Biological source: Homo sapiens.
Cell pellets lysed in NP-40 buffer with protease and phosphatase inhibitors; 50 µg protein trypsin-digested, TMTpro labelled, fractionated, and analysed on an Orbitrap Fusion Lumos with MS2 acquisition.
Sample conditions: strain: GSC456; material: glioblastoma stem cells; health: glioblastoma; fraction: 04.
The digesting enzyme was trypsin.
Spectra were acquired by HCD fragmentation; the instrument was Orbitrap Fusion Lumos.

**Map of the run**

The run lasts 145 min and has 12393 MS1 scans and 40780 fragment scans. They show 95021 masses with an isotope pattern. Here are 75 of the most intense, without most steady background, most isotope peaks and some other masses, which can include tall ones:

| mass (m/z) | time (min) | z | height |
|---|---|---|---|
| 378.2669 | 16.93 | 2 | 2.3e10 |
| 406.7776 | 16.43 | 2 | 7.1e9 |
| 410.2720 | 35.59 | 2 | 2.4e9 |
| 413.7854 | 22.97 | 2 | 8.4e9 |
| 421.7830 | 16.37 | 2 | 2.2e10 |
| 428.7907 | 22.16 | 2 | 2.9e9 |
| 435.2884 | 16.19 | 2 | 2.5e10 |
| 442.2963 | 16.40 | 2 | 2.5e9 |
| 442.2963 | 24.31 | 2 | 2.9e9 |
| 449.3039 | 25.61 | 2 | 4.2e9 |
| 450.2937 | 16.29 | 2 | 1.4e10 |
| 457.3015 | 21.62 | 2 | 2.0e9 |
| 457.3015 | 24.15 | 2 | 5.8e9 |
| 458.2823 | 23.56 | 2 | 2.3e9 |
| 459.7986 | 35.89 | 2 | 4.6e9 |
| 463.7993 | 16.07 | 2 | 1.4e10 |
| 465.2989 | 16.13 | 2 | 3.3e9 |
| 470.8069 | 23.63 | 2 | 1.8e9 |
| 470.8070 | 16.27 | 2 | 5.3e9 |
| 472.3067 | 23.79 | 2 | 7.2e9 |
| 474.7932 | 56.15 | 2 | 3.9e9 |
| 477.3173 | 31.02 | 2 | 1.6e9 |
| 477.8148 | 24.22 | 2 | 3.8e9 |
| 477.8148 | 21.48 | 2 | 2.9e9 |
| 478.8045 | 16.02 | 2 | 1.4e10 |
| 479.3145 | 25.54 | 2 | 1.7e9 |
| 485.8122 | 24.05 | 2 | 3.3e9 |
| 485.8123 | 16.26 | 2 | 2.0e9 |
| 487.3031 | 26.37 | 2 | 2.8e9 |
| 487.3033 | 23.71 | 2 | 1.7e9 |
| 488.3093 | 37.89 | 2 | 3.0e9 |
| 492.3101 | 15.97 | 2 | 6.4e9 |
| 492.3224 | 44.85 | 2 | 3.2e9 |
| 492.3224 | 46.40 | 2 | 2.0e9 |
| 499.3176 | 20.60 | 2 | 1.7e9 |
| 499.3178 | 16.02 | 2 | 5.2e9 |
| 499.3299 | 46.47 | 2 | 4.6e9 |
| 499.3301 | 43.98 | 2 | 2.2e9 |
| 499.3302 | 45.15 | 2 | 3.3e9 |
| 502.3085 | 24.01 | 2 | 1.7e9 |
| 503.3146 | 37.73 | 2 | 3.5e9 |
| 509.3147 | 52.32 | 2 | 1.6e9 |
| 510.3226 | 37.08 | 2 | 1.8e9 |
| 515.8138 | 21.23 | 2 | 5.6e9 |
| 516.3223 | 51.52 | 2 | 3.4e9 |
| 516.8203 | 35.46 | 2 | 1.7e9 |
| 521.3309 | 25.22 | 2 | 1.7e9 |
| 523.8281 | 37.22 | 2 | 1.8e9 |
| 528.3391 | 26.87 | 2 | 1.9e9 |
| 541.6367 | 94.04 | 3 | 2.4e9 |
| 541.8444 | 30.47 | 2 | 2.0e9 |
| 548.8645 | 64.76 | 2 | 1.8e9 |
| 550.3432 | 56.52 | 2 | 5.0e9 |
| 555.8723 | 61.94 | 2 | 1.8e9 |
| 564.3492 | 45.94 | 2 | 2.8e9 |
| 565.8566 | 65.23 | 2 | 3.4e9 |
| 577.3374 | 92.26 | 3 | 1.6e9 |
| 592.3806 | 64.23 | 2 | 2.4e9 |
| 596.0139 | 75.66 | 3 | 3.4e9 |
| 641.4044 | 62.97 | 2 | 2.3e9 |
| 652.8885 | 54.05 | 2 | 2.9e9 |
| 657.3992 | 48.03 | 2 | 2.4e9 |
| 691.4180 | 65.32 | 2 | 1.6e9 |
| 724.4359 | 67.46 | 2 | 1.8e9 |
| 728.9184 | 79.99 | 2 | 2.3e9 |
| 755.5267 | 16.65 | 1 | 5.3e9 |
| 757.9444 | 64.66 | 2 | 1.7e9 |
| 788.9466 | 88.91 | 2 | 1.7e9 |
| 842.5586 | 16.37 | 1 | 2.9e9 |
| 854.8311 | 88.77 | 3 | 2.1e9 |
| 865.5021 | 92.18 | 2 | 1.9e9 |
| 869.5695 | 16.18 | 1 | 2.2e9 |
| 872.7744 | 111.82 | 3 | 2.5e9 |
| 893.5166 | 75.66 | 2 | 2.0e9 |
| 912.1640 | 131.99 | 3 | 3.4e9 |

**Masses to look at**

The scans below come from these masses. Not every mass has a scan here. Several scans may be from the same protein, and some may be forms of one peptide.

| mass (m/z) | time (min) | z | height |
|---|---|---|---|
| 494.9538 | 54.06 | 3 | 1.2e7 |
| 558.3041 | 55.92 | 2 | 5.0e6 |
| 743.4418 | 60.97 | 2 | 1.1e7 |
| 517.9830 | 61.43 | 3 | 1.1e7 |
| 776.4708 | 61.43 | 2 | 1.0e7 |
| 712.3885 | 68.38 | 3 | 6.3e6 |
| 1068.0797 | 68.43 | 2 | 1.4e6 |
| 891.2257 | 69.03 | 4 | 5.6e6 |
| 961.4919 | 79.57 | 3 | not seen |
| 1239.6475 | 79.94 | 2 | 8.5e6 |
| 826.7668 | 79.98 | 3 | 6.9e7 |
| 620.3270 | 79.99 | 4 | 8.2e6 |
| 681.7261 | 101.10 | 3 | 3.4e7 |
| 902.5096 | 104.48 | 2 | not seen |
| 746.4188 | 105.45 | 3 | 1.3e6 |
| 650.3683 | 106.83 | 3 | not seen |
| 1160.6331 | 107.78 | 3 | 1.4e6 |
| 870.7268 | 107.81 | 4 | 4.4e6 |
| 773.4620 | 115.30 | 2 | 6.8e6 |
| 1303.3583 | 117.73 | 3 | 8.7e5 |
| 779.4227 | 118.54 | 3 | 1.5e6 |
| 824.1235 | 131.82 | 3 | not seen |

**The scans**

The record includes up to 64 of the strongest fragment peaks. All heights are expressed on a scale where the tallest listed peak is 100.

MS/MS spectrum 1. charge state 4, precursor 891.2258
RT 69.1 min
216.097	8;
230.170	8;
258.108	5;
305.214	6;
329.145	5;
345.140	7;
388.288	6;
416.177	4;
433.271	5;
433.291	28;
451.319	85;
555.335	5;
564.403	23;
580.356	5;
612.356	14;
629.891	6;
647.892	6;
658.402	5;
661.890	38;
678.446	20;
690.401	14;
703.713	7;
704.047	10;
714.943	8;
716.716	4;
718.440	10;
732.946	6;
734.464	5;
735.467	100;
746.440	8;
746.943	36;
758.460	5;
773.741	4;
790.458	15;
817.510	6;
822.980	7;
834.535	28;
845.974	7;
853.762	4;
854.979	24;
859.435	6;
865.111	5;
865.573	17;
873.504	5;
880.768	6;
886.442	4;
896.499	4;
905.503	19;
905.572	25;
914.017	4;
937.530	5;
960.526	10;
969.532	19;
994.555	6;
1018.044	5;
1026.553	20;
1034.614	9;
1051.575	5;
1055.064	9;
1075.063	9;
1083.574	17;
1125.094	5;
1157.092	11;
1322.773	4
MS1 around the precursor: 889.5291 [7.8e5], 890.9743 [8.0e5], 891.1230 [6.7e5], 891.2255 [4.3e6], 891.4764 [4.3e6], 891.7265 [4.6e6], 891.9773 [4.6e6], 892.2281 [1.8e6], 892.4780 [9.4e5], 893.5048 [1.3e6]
Proposed peptide: [+304.2071]-QK[+304.2071]PM[+15.9949]NVGLSETQNGGM[+15.9949]SQEAVGNIK[+304.2071]
Estimated probability: 99%
Identified fragments:
m/z 216.097: internal-SQ
m/z 258.108: internal-QE
m/z 305.214: cleaved tag
m/z 329.145: internal-QEA
m/z 345.140: internal-SQE
m/z 416.177: internal-SQEA
m/z 433.271: b1
m/z 433.291: b2^2+
m/z 451.319: y1
m/z 555.335: b4^2+
m/z 564.403: y2
m/z 612.356: b5^2+
m/z 661.890: b6^2+
m/z 678.446: y3
m/z 690.401: b7^2+
m/z 718.440: y4-NH3
m/z 735.467: y4
m/z 746.943: b8^2+
m/z 790.458: b9^2+
m/z 817.510: y5-NH3
m/z 834.535: y5
m/z 845.974: b10-H2O^2+
m/z 854.979: b10^2+
m/z 865.573: b2
m/z 896.499: b11-H2O^2+
m/z 905.503: b11^2+
m/z 905.572: y6
m/z 960.526: b12-H2O^2+
m/z 969.532: b12^2+
m/z 1018.044: b13-NH3^2+
m/z 1026.553: b13^2+
m/z 1034.614: y7
m/z 1055.064: b14^2+
m/z 1075.063: b15-NH3^2+
m/z 1083.574: b15^2+
m/z 1157.092: b16^2+
m/z 1322.773: b6

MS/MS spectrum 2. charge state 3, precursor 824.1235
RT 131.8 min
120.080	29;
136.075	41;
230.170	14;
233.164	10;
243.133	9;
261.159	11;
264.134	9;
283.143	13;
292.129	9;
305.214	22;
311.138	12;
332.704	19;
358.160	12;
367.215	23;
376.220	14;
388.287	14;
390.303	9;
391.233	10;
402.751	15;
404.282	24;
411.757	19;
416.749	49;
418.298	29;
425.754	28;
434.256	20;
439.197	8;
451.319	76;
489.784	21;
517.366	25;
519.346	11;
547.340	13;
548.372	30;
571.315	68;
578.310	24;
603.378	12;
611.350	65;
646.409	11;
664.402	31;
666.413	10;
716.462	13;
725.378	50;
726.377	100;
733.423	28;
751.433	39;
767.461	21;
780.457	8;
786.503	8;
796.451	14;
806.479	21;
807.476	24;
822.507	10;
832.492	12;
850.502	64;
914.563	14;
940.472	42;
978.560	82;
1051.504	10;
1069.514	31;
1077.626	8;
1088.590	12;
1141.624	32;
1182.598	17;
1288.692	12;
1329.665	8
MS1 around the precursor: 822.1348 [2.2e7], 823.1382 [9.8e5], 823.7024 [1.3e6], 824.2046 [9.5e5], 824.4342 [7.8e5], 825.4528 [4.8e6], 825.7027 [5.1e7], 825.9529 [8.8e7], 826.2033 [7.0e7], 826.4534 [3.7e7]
Proposed peptide: no confident match

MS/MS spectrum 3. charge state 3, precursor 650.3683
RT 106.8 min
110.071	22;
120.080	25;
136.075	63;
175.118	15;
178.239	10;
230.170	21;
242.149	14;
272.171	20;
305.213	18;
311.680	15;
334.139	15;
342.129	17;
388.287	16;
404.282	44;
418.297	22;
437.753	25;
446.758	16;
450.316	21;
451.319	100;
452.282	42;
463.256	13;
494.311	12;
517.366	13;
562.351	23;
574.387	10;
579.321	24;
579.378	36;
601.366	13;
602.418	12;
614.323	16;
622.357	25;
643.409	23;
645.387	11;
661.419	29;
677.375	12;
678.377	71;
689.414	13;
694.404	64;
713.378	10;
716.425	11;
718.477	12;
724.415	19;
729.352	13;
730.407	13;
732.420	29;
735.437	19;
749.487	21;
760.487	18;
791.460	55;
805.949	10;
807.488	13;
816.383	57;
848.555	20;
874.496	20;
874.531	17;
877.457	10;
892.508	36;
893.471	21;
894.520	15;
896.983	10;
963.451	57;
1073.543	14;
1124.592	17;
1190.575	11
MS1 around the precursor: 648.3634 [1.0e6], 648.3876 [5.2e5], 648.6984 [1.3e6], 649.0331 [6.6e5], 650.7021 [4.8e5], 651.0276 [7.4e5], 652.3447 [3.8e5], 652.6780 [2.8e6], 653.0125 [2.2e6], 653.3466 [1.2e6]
Proposed peptide: [+304.2071]-FPEITYSLDQK[+304.2071]
Estimated probability: 99%
Identified fragments:
m/z 120.080: imm(F)
m/z 136.075: imm(Y)
m/z 305.213: cleaved tag
m/z 451.319: y1
m/z 452.282: b1
m/z 562.351: y2-NH3
m/z 579.378: y2
m/z 677.375: y3-NH3
m/z 678.377: b3
m/z 694.404: y3
m/z 791.460: b4
m/z 807.488: y4
m/z 874.496: b5-H2O
m/z 892.508: b5
m/z 894.520: y5
m/z 1124.592: b7-H2O
Probably co-isolated: [+304.2071]-LVGSVNLFSDENVPR (3+), giving y1 175.118, y2 272.171, b2 517.366, b3 574.387, y5 614.323, b4 661.419, y6 729.352, b5 760.487, y7 816.383, b6 874.531, y8 963.451, y10 1190.575

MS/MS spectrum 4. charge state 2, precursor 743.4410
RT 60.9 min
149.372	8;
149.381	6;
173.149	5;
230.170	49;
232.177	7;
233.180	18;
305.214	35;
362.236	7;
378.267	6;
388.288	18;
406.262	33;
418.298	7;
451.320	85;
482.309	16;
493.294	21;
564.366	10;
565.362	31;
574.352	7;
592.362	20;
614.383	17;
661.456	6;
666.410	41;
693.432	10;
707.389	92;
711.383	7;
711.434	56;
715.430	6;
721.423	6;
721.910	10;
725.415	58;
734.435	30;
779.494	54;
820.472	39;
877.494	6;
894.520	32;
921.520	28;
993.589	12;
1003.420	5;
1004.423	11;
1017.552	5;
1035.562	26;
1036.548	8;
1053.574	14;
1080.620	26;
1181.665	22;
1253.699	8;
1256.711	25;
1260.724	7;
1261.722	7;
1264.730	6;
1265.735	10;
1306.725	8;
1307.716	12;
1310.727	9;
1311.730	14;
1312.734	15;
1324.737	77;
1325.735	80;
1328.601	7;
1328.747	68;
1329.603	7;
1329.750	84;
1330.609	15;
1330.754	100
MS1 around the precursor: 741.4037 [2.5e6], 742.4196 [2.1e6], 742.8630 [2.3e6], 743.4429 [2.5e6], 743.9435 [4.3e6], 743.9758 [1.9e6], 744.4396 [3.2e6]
Proposed peptide: [+304.2071]-TSVDLTNK[+304.2071]
Estimated probability: 99%
Identified fragments:
m/z 305.214: cleaved tag
m/z 378.267: a1
m/z 406.262: b1
m/z 451.320: y1
m/z 493.294: b2
m/z 564.366: a3
m/z 565.362: y2
m/z 574.352: b3-H2O
m/z 592.362: b3
m/z 666.410: y3
m/z 707.389: b4
m/z 734.435: p-H2O^2+
m/z 779.494: y4
m/z 820.472: b5
m/z 877.494: y5-NH3
m/z 894.520: y5
m/z 921.520: b6
m/z 993.589: y6
m/z 1017.552: b7-H2O
m/z 1035.562: b7
m/z 1080.620: y7

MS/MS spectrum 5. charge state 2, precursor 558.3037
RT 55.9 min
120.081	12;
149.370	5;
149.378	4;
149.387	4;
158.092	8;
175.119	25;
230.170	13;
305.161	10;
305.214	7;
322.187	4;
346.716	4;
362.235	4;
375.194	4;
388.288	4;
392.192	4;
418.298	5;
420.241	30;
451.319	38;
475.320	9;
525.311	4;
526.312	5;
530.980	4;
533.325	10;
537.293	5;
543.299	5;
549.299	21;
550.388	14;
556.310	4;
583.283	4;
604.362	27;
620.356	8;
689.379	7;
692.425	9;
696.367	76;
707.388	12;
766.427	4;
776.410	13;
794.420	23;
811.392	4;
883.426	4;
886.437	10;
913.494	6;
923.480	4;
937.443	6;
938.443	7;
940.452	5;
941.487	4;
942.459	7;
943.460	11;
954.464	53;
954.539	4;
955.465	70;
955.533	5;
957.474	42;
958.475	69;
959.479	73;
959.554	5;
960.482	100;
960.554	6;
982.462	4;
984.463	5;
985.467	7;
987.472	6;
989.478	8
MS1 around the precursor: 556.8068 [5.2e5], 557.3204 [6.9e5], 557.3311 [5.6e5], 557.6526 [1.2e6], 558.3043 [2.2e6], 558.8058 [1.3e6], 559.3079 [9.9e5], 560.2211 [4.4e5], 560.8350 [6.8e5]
Proposed peptide: [+304.2071]-DLSSSFR
Estimated probability: 99%
Identified fragments:
m/z 120.081: imm(F)
m/z 158.092: y1-NH3
m/z 175.119: y1
m/z 305.161: y2-NH3
m/z 305.214: cleaved tag
m/z 322.187: y2
m/z 392.192: y3-NH3
m/z 420.241: b1
m/z 533.325: b2
m/z 549.299: p-H2O^2+
m/z 583.283: y5
m/z 620.356: b3
m/z 689.379: b4-H2O
m/z 696.367: y6
m/z 707.388: b4
m/z 766.427: a5
m/z 776.410: b5-H2O
m/z 794.420: b5
m/z 913.494: a6
m/z 923.480: b6-H2O
m/z 941.487: b6

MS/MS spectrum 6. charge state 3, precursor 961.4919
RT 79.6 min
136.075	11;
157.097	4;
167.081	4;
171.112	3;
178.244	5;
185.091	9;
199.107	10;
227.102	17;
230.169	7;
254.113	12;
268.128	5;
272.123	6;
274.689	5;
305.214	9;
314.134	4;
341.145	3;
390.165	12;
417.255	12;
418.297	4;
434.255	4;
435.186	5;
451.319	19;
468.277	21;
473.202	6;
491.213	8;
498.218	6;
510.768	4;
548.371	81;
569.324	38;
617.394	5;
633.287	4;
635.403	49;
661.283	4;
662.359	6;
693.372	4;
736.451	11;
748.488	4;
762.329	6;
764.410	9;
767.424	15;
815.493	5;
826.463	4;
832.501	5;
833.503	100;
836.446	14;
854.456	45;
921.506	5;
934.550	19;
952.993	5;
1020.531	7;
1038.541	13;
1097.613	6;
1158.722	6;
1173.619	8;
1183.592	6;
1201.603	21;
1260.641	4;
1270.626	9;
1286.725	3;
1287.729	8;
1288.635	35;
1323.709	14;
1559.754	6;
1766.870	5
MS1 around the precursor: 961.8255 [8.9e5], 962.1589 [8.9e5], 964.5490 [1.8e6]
Proposed peptide: [+304.2071]-YTPTSPSYSPSSPEYTPTSPK[+304.2071]
Estimated probability: 99%
Identified fragments:
m/z 136.075: imm(Y)
m/z 157.097: internal-SP-CO
m/z 167.081: internal-SP-H2O
m/z 171.112: internal-TP-CO
m/z 185.091: internal-SP
m/z 199.107: internal-TP
m/z 227.102: internal-PE
m/z 254.113: internal-SPS-H2O
m/z 272.123: internal-SPS
m/z 274.689: y2^2+
m/z 305.214: cleaved tag
m/z 314.134: internal-SPE
m/z 390.165: internal-PEY
m/z 417.255: y5^2+
m/z 435.186: internal-SPSY
m/z 451.319: y1
m/z 468.277: b1
m/z 491.213: internal-PEYT
m/z 498.218: internal-PSSPE
m/z 548.371: y2
m/z 569.324: b2
m/z 617.394: y3-H2O
m/z 633.287: internal-PTSPSY
m/z 635.403: y3
m/z 661.283: internal-PSSPEY
m/z 662.359: y9^2+
m/z 736.451: y4
m/z 767.424: b4
m/z 815.493: y5-H2O
m/z 826.463: a5
m/z 833.503: y5
m/z 836.446: b5-H2O
m/z 854.456: b5
m/z 934.550: y6
m/z 1020.531: b7-H2O
m/z 1038.541: b7
m/z 1097.613: y7
m/z 1183.592: b8-H2O
m/z 1201.603: b8
m/z 1260.641: a9
m/z 1270.626: b9-H2O
m/z 1288.635: b9
m/z 1323.709: y9
m/z 1559.754: b12
Probably co-isolated: [+304.2071]-EASTAPLAQIPSK[+304.2071] (2+), giving b4 693.372, y4 748.488, b5 764.410, b10 1286.725

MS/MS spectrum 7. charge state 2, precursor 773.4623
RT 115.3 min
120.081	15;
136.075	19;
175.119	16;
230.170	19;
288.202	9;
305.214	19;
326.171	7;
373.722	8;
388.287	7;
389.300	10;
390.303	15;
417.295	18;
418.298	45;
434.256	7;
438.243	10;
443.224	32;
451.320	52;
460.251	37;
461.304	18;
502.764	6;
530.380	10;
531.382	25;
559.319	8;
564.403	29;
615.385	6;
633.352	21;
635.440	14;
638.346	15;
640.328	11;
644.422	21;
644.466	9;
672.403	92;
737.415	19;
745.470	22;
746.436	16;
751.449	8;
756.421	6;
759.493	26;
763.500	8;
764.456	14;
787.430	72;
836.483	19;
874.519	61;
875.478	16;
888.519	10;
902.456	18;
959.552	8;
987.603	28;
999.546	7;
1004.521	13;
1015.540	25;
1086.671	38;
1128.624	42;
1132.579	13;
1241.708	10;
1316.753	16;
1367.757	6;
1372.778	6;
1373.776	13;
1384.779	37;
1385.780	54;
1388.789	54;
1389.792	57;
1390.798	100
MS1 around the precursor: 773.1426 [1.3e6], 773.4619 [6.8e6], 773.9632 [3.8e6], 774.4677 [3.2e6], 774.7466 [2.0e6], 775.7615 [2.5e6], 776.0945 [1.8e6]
Proposed peptide: [+304.2071]-LLLDDLVPTSR
Estimated probability: 99%
Identified fragments:
m/z 175.119: y1
m/z 305.214: cleaved tag
m/z 390.303: a1
m/z 418.298: b1
m/z 443.224: y4-NH3
m/z 460.251: y4
m/z 531.382: b2
m/z 559.319: y5
m/z 644.466: b3
m/z 672.403: y6
m/z 759.493: b4
m/z 764.456: p-H2O^2+
m/z 787.430: y7
m/z 874.519: b5
m/z 902.456: y8
m/z 987.603: b6
m/z 1015.540: y9
m/z 1086.671: b7
m/z 1128.624: y10

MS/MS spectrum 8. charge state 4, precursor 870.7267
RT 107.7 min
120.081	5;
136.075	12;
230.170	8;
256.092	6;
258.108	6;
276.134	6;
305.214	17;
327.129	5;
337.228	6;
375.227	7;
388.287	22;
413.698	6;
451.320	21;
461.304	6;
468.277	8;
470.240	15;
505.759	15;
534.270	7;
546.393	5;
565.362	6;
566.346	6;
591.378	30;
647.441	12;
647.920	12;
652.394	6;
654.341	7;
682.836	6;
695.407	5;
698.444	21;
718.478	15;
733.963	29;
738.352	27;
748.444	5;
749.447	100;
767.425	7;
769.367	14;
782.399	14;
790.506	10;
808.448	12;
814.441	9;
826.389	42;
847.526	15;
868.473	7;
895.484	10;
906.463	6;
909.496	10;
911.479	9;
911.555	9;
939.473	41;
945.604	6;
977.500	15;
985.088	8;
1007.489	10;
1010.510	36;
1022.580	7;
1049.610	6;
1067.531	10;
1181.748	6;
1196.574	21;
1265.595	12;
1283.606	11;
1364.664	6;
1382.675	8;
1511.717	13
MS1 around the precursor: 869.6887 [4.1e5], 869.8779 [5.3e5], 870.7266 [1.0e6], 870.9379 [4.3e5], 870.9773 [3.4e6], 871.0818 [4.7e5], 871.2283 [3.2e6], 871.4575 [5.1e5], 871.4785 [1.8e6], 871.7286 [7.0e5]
Proposed peptide: [+304.2071]-YGEDGLAGESVEFQNLATLK[+304.2071]PSNK[+304.2071]
Estimated probability: 99%
Identified fragments:
m/z 120.081: imm(F)
m/z 136.075: imm(Y)
m/z 258.108: internal-AGE
m/z 276.134: internal-FQ
m/z 305.214: cleaved tag
m/z 375.227: y4^2+
m/z 451.320: y1
m/z 468.277: b1
m/z 546.393: internal-LK[+304.2071]
m/z 565.362: y2
m/z 591.378: y5^2+
m/z 647.441: internal-TLK[+304.2071]
m/z 647.920: y6^2+
m/z 652.394: y3
m/z 654.341: b3
m/z 698.444: y7^2+
m/z 718.478: internal-ATLK[+304.2071]
m/z 733.963: y8^2+
m/z 749.447: y4
m/z 769.367: b4
m/z 790.506: y9^2+
m/z 826.389: b5
m/z 847.526: y10^2+
m/z 911.479: a6
m/z 911.555: y11^2+
m/z 939.473: b6
m/z 985.088: y12^2+
m/z 1010.510: b7
m/z 1049.610: y13^2+
m/z 1067.531: b8
m/z 1181.748: y5
m/z 1196.574: b9
m/z 1265.595: b10-H2O
m/z 1283.606: b10
m/z 1364.664: b11-H2O
m/z 1382.675: b11
m/z 1511.717: b12
Probably co-isolated: [+304.2071]-TVDFTQDSNYLLTGGQDK[+304.2071] (3+), giving y2 566.346, b4 767.425, y5 808.448, b5 868.473, y6 909.496, y7 1022.580

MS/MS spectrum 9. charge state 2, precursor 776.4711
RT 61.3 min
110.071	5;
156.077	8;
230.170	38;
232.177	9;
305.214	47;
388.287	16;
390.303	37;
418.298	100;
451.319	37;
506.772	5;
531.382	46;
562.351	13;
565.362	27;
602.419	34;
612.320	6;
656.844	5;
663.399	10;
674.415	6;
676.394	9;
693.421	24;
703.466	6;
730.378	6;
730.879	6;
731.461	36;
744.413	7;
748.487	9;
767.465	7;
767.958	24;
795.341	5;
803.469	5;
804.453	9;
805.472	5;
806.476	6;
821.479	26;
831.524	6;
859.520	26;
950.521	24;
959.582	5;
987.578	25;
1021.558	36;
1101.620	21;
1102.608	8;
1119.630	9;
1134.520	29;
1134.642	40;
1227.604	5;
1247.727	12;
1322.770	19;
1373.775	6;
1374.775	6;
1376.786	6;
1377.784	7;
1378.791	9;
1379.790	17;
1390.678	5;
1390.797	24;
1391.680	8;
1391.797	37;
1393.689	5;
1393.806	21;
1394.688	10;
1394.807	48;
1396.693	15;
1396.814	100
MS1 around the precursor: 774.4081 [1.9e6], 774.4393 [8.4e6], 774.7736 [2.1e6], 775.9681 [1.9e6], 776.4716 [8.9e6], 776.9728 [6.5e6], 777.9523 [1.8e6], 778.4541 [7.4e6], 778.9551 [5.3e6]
Proposed peptide: [+304.2071]-LLAEQQNK[+304.2071]
Estimated probability: 99%
Identified fragments:
m/z 305.214: cleaved tag
m/z 390.303: a1
m/z 418.298: b1
m/z 451.319: y1
m/z 531.382: b2
m/z 565.362: y2
m/z 602.419: b3
m/z 676.394: y3-NH3
m/z 693.421: y3
m/z 703.466: a4
m/z 731.461: b4
m/z 767.465: p-H2O^2+
m/z 767.958: p-NH3^2+
m/z 803.469: y4-H2O
m/z 804.453: y4-NH3
m/z 821.479: y4
m/z 831.524: a5
m/z 859.520: b5
m/z 950.521: y5
m/z 959.582: a6
m/z 987.578: b6
m/z 1021.558: y6
m/z 1101.620: b7
m/z 1134.642: y7

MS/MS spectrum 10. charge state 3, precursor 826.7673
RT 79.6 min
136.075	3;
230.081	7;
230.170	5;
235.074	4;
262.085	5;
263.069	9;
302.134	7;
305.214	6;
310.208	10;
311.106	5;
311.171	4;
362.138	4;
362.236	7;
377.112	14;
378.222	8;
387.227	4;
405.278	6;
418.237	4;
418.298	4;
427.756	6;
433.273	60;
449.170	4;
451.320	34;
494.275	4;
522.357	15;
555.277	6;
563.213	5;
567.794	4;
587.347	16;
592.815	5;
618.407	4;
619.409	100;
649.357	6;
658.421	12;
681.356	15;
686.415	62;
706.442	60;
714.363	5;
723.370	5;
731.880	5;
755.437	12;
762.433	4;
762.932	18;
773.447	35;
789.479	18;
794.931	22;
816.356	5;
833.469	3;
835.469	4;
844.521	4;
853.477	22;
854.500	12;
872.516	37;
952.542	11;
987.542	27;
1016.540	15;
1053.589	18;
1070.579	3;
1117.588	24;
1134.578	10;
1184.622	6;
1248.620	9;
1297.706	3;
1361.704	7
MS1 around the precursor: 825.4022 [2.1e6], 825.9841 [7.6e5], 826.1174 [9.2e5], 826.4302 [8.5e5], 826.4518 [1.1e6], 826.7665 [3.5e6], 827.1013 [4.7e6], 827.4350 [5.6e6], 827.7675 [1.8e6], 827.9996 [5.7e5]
Proposed peptide: [+304.2071]-GAPGVSVDM[+15.9949]NITYM[+15.9949]SPAK[+304.2071]
Estimated probability: 99%
Identified fragments:
m/z 136.075: imm(Y)
m/z 235.074: internal-M[+15.9949]S
m/z 262.085: internal-M[+15.9949]N
m/z 263.069: internal-DM[+15.9949]
m/z 302.134: internal-SVD
m/z 305.214: cleaved tag
m/z 310.208: y3^2+
m/z 311.106: internal-YM[+15.9949]
m/z 362.138: internal-VDM[+15.9949]
m/z 362.236: b1
m/z 377.112: internal-DM[+15.9949]N
m/z 405.278: a2
m/z 418.237: y5-H2O^2+
m/z 433.273: b2
m/z 449.170: internal-SVDM[+15.9949]
m/z 451.320: y1
m/z 522.357: y2
m/z 555.277: internal-PGVSVD
m/z 587.347: b4
m/z 619.409: y3
m/z 658.421: a5
m/z 686.415: b5
m/z 706.442: y4
m/z 755.437: b6-H2O
m/z 773.447: b6
m/z 789.479: y5-CH4SO
m/z 835.469: y5-H2O
m/z 844.521: a7
m/z 853.477: y5
m/z 854.500: b7-H2O
m/z 872.516: b7
m/z 952.542: y6-CH4SO
m/z 987.542: b8
m/z 1016.540: y6
m/z 1053.589: y7-CH4SO
m/z 1070.579: b9-CH4SO
m/z 1117.588: y7
m/z 1134.578: b9
m/z 1184.622: b10-CH4SO
m/z 1248.620: b10
m/z 1297.706: b11-CH4SO
m/z 1361.704: b11

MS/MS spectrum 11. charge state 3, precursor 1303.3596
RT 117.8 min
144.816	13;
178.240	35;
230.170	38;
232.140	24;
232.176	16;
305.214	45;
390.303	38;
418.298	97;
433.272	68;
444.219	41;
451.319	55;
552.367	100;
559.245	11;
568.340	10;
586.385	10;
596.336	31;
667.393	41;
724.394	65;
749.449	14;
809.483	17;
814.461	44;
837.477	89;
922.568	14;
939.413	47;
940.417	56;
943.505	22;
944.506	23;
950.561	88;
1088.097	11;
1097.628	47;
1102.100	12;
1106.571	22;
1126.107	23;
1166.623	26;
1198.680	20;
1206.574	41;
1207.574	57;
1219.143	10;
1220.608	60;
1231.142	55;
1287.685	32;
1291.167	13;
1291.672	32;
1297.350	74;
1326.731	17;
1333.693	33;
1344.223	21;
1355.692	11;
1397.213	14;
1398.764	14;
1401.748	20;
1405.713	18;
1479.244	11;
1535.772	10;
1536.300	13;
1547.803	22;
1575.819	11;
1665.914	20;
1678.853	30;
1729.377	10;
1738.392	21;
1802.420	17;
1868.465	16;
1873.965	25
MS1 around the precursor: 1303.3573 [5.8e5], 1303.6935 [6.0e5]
Proposed peptide: not identified

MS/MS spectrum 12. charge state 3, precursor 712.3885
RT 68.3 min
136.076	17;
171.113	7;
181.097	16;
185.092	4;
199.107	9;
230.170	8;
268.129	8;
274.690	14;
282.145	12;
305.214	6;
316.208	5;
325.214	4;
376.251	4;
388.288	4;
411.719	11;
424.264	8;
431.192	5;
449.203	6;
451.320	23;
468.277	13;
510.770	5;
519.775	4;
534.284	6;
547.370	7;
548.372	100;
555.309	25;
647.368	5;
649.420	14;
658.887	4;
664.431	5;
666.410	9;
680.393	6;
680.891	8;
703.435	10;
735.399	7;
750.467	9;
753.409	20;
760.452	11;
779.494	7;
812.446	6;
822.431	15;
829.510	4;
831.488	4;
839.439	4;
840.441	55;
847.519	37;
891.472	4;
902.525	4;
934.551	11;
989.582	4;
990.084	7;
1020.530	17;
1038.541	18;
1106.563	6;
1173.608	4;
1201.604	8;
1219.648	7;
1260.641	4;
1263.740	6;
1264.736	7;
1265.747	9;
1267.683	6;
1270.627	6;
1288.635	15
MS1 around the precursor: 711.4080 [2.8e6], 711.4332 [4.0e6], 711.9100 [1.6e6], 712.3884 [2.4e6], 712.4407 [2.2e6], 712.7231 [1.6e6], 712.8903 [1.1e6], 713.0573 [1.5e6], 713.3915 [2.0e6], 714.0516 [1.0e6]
Proposed peptide: [+304.2071]-YSPTSPTYSPTTPK[+304.2071]
Estimated probability: 99%
Identified fragments:
m/z 136.076: imm(Y)
m/z 171.113: internal-PT-CO
m/z 181.097: internal-PT-H2O
m/z 185.092: internal-SP
m/z 199.107: internal-PT
m/z 274.690: y2^2+
m/z 305.214: cleaved tag
m/z 316.208: y3-H2O^2+
m/z 325.214: y3^2+
m/z 424.264: y5^2+
m/z 449.203: internal-SPTY
m/z 451.320: y1
m/z 468.277: b1
m/z 548.372: y2
m/z 555.309: b2
m/z 649.420: y3
m/z 735.399: b4-H2O
m/z 750.467: y4
m/z 753.409: b4
m/z 812.446: a5
m/z 822.431: b5-H2O
m/z 829.510: y5-H2O
m/z 840.441: b5
m/z 847.519: y5
m/z 934.551: y6
m/z 1020.530: b7-H2O
m/z 1038.541: b7
m/z 1173.608: a8
m/z 1201.604: b8
m/z 1260.641: a9
m/z 1270.627: b9-H2O
m/z 1288.635: b9

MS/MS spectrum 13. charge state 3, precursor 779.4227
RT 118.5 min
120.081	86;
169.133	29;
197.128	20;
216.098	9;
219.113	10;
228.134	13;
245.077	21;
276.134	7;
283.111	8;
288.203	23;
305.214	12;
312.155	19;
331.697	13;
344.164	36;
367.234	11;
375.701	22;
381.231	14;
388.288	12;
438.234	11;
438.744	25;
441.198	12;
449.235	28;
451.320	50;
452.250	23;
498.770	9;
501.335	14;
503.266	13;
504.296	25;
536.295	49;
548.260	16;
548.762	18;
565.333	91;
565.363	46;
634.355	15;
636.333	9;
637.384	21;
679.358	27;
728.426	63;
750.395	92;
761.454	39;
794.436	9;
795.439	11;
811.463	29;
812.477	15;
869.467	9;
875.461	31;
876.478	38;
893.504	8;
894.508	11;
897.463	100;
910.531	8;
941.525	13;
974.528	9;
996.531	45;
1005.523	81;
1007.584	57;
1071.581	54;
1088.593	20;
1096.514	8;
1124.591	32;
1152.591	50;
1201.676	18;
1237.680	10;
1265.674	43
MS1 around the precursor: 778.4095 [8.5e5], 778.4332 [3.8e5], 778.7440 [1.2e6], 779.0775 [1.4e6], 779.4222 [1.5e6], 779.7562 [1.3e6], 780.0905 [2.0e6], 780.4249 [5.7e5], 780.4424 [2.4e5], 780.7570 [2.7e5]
Proposed peptide: [+304.2071]-M[+15.9949]LPVDEFLPVM[+15.9949]YNK[+304.2071]
Estimated probability: 99%
Identified fragments:
m/z 120.081: imm(F)
m/z 169.133: internal-PV-CO
m/z 197.128: internal-PV
m/z 245.077: internal-DE
m/z 305.214: cleaved tag
m/z 312.155: internal-PVD
m/z 344.164: internal-PVM[+15.9949]
m/z 438.234: y4^2+
m/z 441.198: internal-PVDE
m/z 451.320: y1
m/z 452.250: b1
m/z 501.335: b2-CH4SO
m/z 504.296: y6-CH4SO^2+
m/z 536.295: y6^2+
m/z 565.333: b2
m/z 565.363: y2
m/z 728.426: y3
m/z 761.454: b4
m/z 811.463: y4-CH4SO
m/z 875.461: y4
m/z 876.478: b5
m/z 910.531: y5-CH4SO
m/z 941.525: b6-CH4SO
m/z 974.528: y5
m/z 1005.523: b6
m/z 1007.584: y6-CH4SO
m/z 1071.581: y6
m/z 1088.593: b7-CH4SO
m/z 1124.591: a7
m/z 1152.591: b7
m/z 1201.676: b8-CH4SO
m/z 1237.680: a8
m/z 1265.674: b8

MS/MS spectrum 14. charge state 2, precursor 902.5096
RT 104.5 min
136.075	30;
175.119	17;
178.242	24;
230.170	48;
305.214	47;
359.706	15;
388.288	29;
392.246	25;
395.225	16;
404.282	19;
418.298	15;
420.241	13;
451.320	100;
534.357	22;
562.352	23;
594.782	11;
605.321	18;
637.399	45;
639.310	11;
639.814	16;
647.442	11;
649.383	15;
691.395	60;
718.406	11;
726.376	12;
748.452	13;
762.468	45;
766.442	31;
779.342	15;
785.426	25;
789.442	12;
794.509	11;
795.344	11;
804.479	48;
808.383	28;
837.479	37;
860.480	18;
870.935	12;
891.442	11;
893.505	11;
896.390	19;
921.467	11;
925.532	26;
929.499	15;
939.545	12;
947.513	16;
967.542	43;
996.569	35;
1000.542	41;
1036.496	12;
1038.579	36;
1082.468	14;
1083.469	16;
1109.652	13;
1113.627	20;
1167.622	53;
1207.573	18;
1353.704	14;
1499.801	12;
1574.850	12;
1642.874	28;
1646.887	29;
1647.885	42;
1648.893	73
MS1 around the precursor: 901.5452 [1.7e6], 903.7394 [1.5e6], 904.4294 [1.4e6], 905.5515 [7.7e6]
Proposed peptide: [+304.2071]-SGLELYAEWK[+304.2071]
Estimated probability: 99%
Identified fragments:
m/z 136.075: imm(Y)
m/z 305.214: cleaved tag
m/z 392.246: b1
m/z 451.320: y1
m/z 534.357: a3
m/z 562.352: b3
m/z 637.399: y2
m/z 691.395: b4
m/z 766.442: y3
m/z 804.479: b5
m/z 837.479: y4
m/z 893.505: p-H2O^2+
m/z 939.545: a6
m/z 967.542: b6
m/z 1000.542: y5
m/z 1038.579: b7
m/z 1113.627: y6
m/z 1167.622: b8
m/z 1353.704: b9

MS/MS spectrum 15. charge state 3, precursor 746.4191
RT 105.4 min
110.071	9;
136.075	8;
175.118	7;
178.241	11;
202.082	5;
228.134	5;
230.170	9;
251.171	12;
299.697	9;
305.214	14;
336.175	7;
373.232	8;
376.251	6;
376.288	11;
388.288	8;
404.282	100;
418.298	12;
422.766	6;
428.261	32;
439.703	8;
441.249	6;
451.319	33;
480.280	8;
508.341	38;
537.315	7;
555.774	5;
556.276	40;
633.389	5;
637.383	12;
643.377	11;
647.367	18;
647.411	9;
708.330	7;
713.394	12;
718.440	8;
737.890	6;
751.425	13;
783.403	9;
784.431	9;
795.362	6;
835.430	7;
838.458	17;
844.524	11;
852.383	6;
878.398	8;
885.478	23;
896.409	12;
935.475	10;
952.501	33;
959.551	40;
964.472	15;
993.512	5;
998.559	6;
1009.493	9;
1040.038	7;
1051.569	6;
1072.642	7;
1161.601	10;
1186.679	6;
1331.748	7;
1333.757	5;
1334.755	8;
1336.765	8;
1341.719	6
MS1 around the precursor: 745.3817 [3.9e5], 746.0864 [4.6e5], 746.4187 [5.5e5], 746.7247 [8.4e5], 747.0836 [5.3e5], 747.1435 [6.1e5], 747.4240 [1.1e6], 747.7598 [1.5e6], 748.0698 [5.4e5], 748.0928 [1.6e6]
Proposed peptide: [+304.2071]-VPPFVDLNVNSNEGK[+304.2071]
Estimated probability: 99%
Identified fragments:
m/z 202.082: internal-NS
m/z 228.134: internal-LN
m/z 305.214: cleaved tag
m/z 376.288: a1
m/z 404.282: b1
m/z 441.249: internal-PPFV
m/z 451.319: y1
m/z 508.341: y2
m/z 556.276: internal-PPFVD
m/z 637.383: y3
m/z 737.890: y11-H2O^2+
m/z 751.425: y4
m/z 838.458: y5
m/z 844.524: b5
m/z 935.475: y6-NH3
m/z 952.501: y6
m/z 959.551: b6
m/z 1051.569: y7
m/z 1072.642: b7
m/z 1186.679: b8
Probably co-isolated: [+304.2071]-AC[+57.0215]GDSTLTQITAGLDPVGR (3+), giving y1 175.118, y4 428.261, b4 708.330, y7 713.394, y8 784.431, b5 795.362, y9 885.478, b6 896.409, y10 998.559, b7 1009.493

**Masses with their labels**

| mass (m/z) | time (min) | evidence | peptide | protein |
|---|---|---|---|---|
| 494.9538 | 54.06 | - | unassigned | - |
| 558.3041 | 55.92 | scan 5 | [+304.2071]-DLSSSFR | MICALL1 |
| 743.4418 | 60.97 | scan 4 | [+304.2071]-TSVDLTNK[+304.2071] | ACOT13 |
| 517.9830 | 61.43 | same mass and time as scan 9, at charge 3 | [+304.2071]-LLAEQQNK[+304.2071] | C9orf78 |
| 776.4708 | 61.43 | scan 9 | [+304.2071]-LLAEQQNK[+304.2071] | C9orf78 |
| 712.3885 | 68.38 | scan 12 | [+304.2071]-YSPTSPTYSPTTPK[+304.2071] | POLR2A |
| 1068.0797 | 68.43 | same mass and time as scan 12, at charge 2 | [+304.2071]-YSPTSPTYSPTTPK[+304.2071] | POLR2A |
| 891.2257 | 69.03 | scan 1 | [+304.2071]-QK[+304.2071]PM[+15.9949]NVGLSETQNGGM[+15.9949]SQEAVGNIK[+304.2071] | DDX18 |
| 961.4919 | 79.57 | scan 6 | [+304.2071]-YTPTSPSYSPSSPEYTPTSPK[+304.2071] | POLR2A |
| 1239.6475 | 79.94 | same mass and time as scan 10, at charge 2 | [+304.2071]-GAPGVSVDM[+15.9949]NITYM[+15.9949]SPAK[+304.2071] | ACOT13 |
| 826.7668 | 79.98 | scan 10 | [+304.2071]-GAPGVSVDM[+15.9949]NITYM[+15.9949]SPAK[+304.2071] | ACOT13 |
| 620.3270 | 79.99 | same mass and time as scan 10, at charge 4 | [+304.2071]-GAPGVSVDM[+15.9949]NITYM[+15.9949]SPAK[+304.2071] | ACOT13 |
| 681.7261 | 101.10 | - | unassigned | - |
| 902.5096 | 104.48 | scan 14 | [+304.2071]-SGLELYAEWK[+304.2071] | POLR2A |
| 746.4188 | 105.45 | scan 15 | [+304.2071]-VPPFVDLNVNSNEGK[+304.2071] | DDX18 |
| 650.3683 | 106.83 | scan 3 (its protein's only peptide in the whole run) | [+304.2071]-FPEITYSLDQK[+304.2071] | ARSK (rests on one peptide) |
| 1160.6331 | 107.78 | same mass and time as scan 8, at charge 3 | [+304.2071]-YGEDGLAGESVEFQNLATLK[+304.2071]PSNK[+304.2071] | POLR2A |
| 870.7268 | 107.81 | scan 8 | [+304.2071]-YGEDGLAGESVEFQNLATLK[+304.2071]PSNK[+304.2071] | POLR2A |
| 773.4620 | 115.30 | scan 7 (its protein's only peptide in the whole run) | [+304.2071]-LLLDDLVPTSR | MRM1 (rests on one peptide) |
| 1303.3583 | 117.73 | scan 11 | unassigned | - |
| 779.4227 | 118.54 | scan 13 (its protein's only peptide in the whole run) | [+304.2071]-M[+15.9949]LPVDEFLPVM[+15.9949]YNK[+304.2071] | COLGALT2 (rests on one peptide) |
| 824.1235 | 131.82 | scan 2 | unassigned | - |

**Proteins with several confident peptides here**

- Scans 1 and 15: 2 peptides of ATP-dependent RNA helicase DDX18 (DDX18, Q9NVP1). These scans cover residues 58-82 and 617-631 of its 670 residues.
- Scans 4 and 10: 2 peptides of Acyl-coenzyme A thioesterase 13 (ACOT13, Q9NPJ3). These scans cover residues 78-95 and 116-123 of its 140 residues.
- Scans 6, 8, 12 and 14: 4 peptides of DNA-directed RNA polymerase II subunit RPB1 (POLR2A, P24928). These scans cover residues 194-203, 891-914, 1839-1859 and 1874-1887 of its 1970 residues.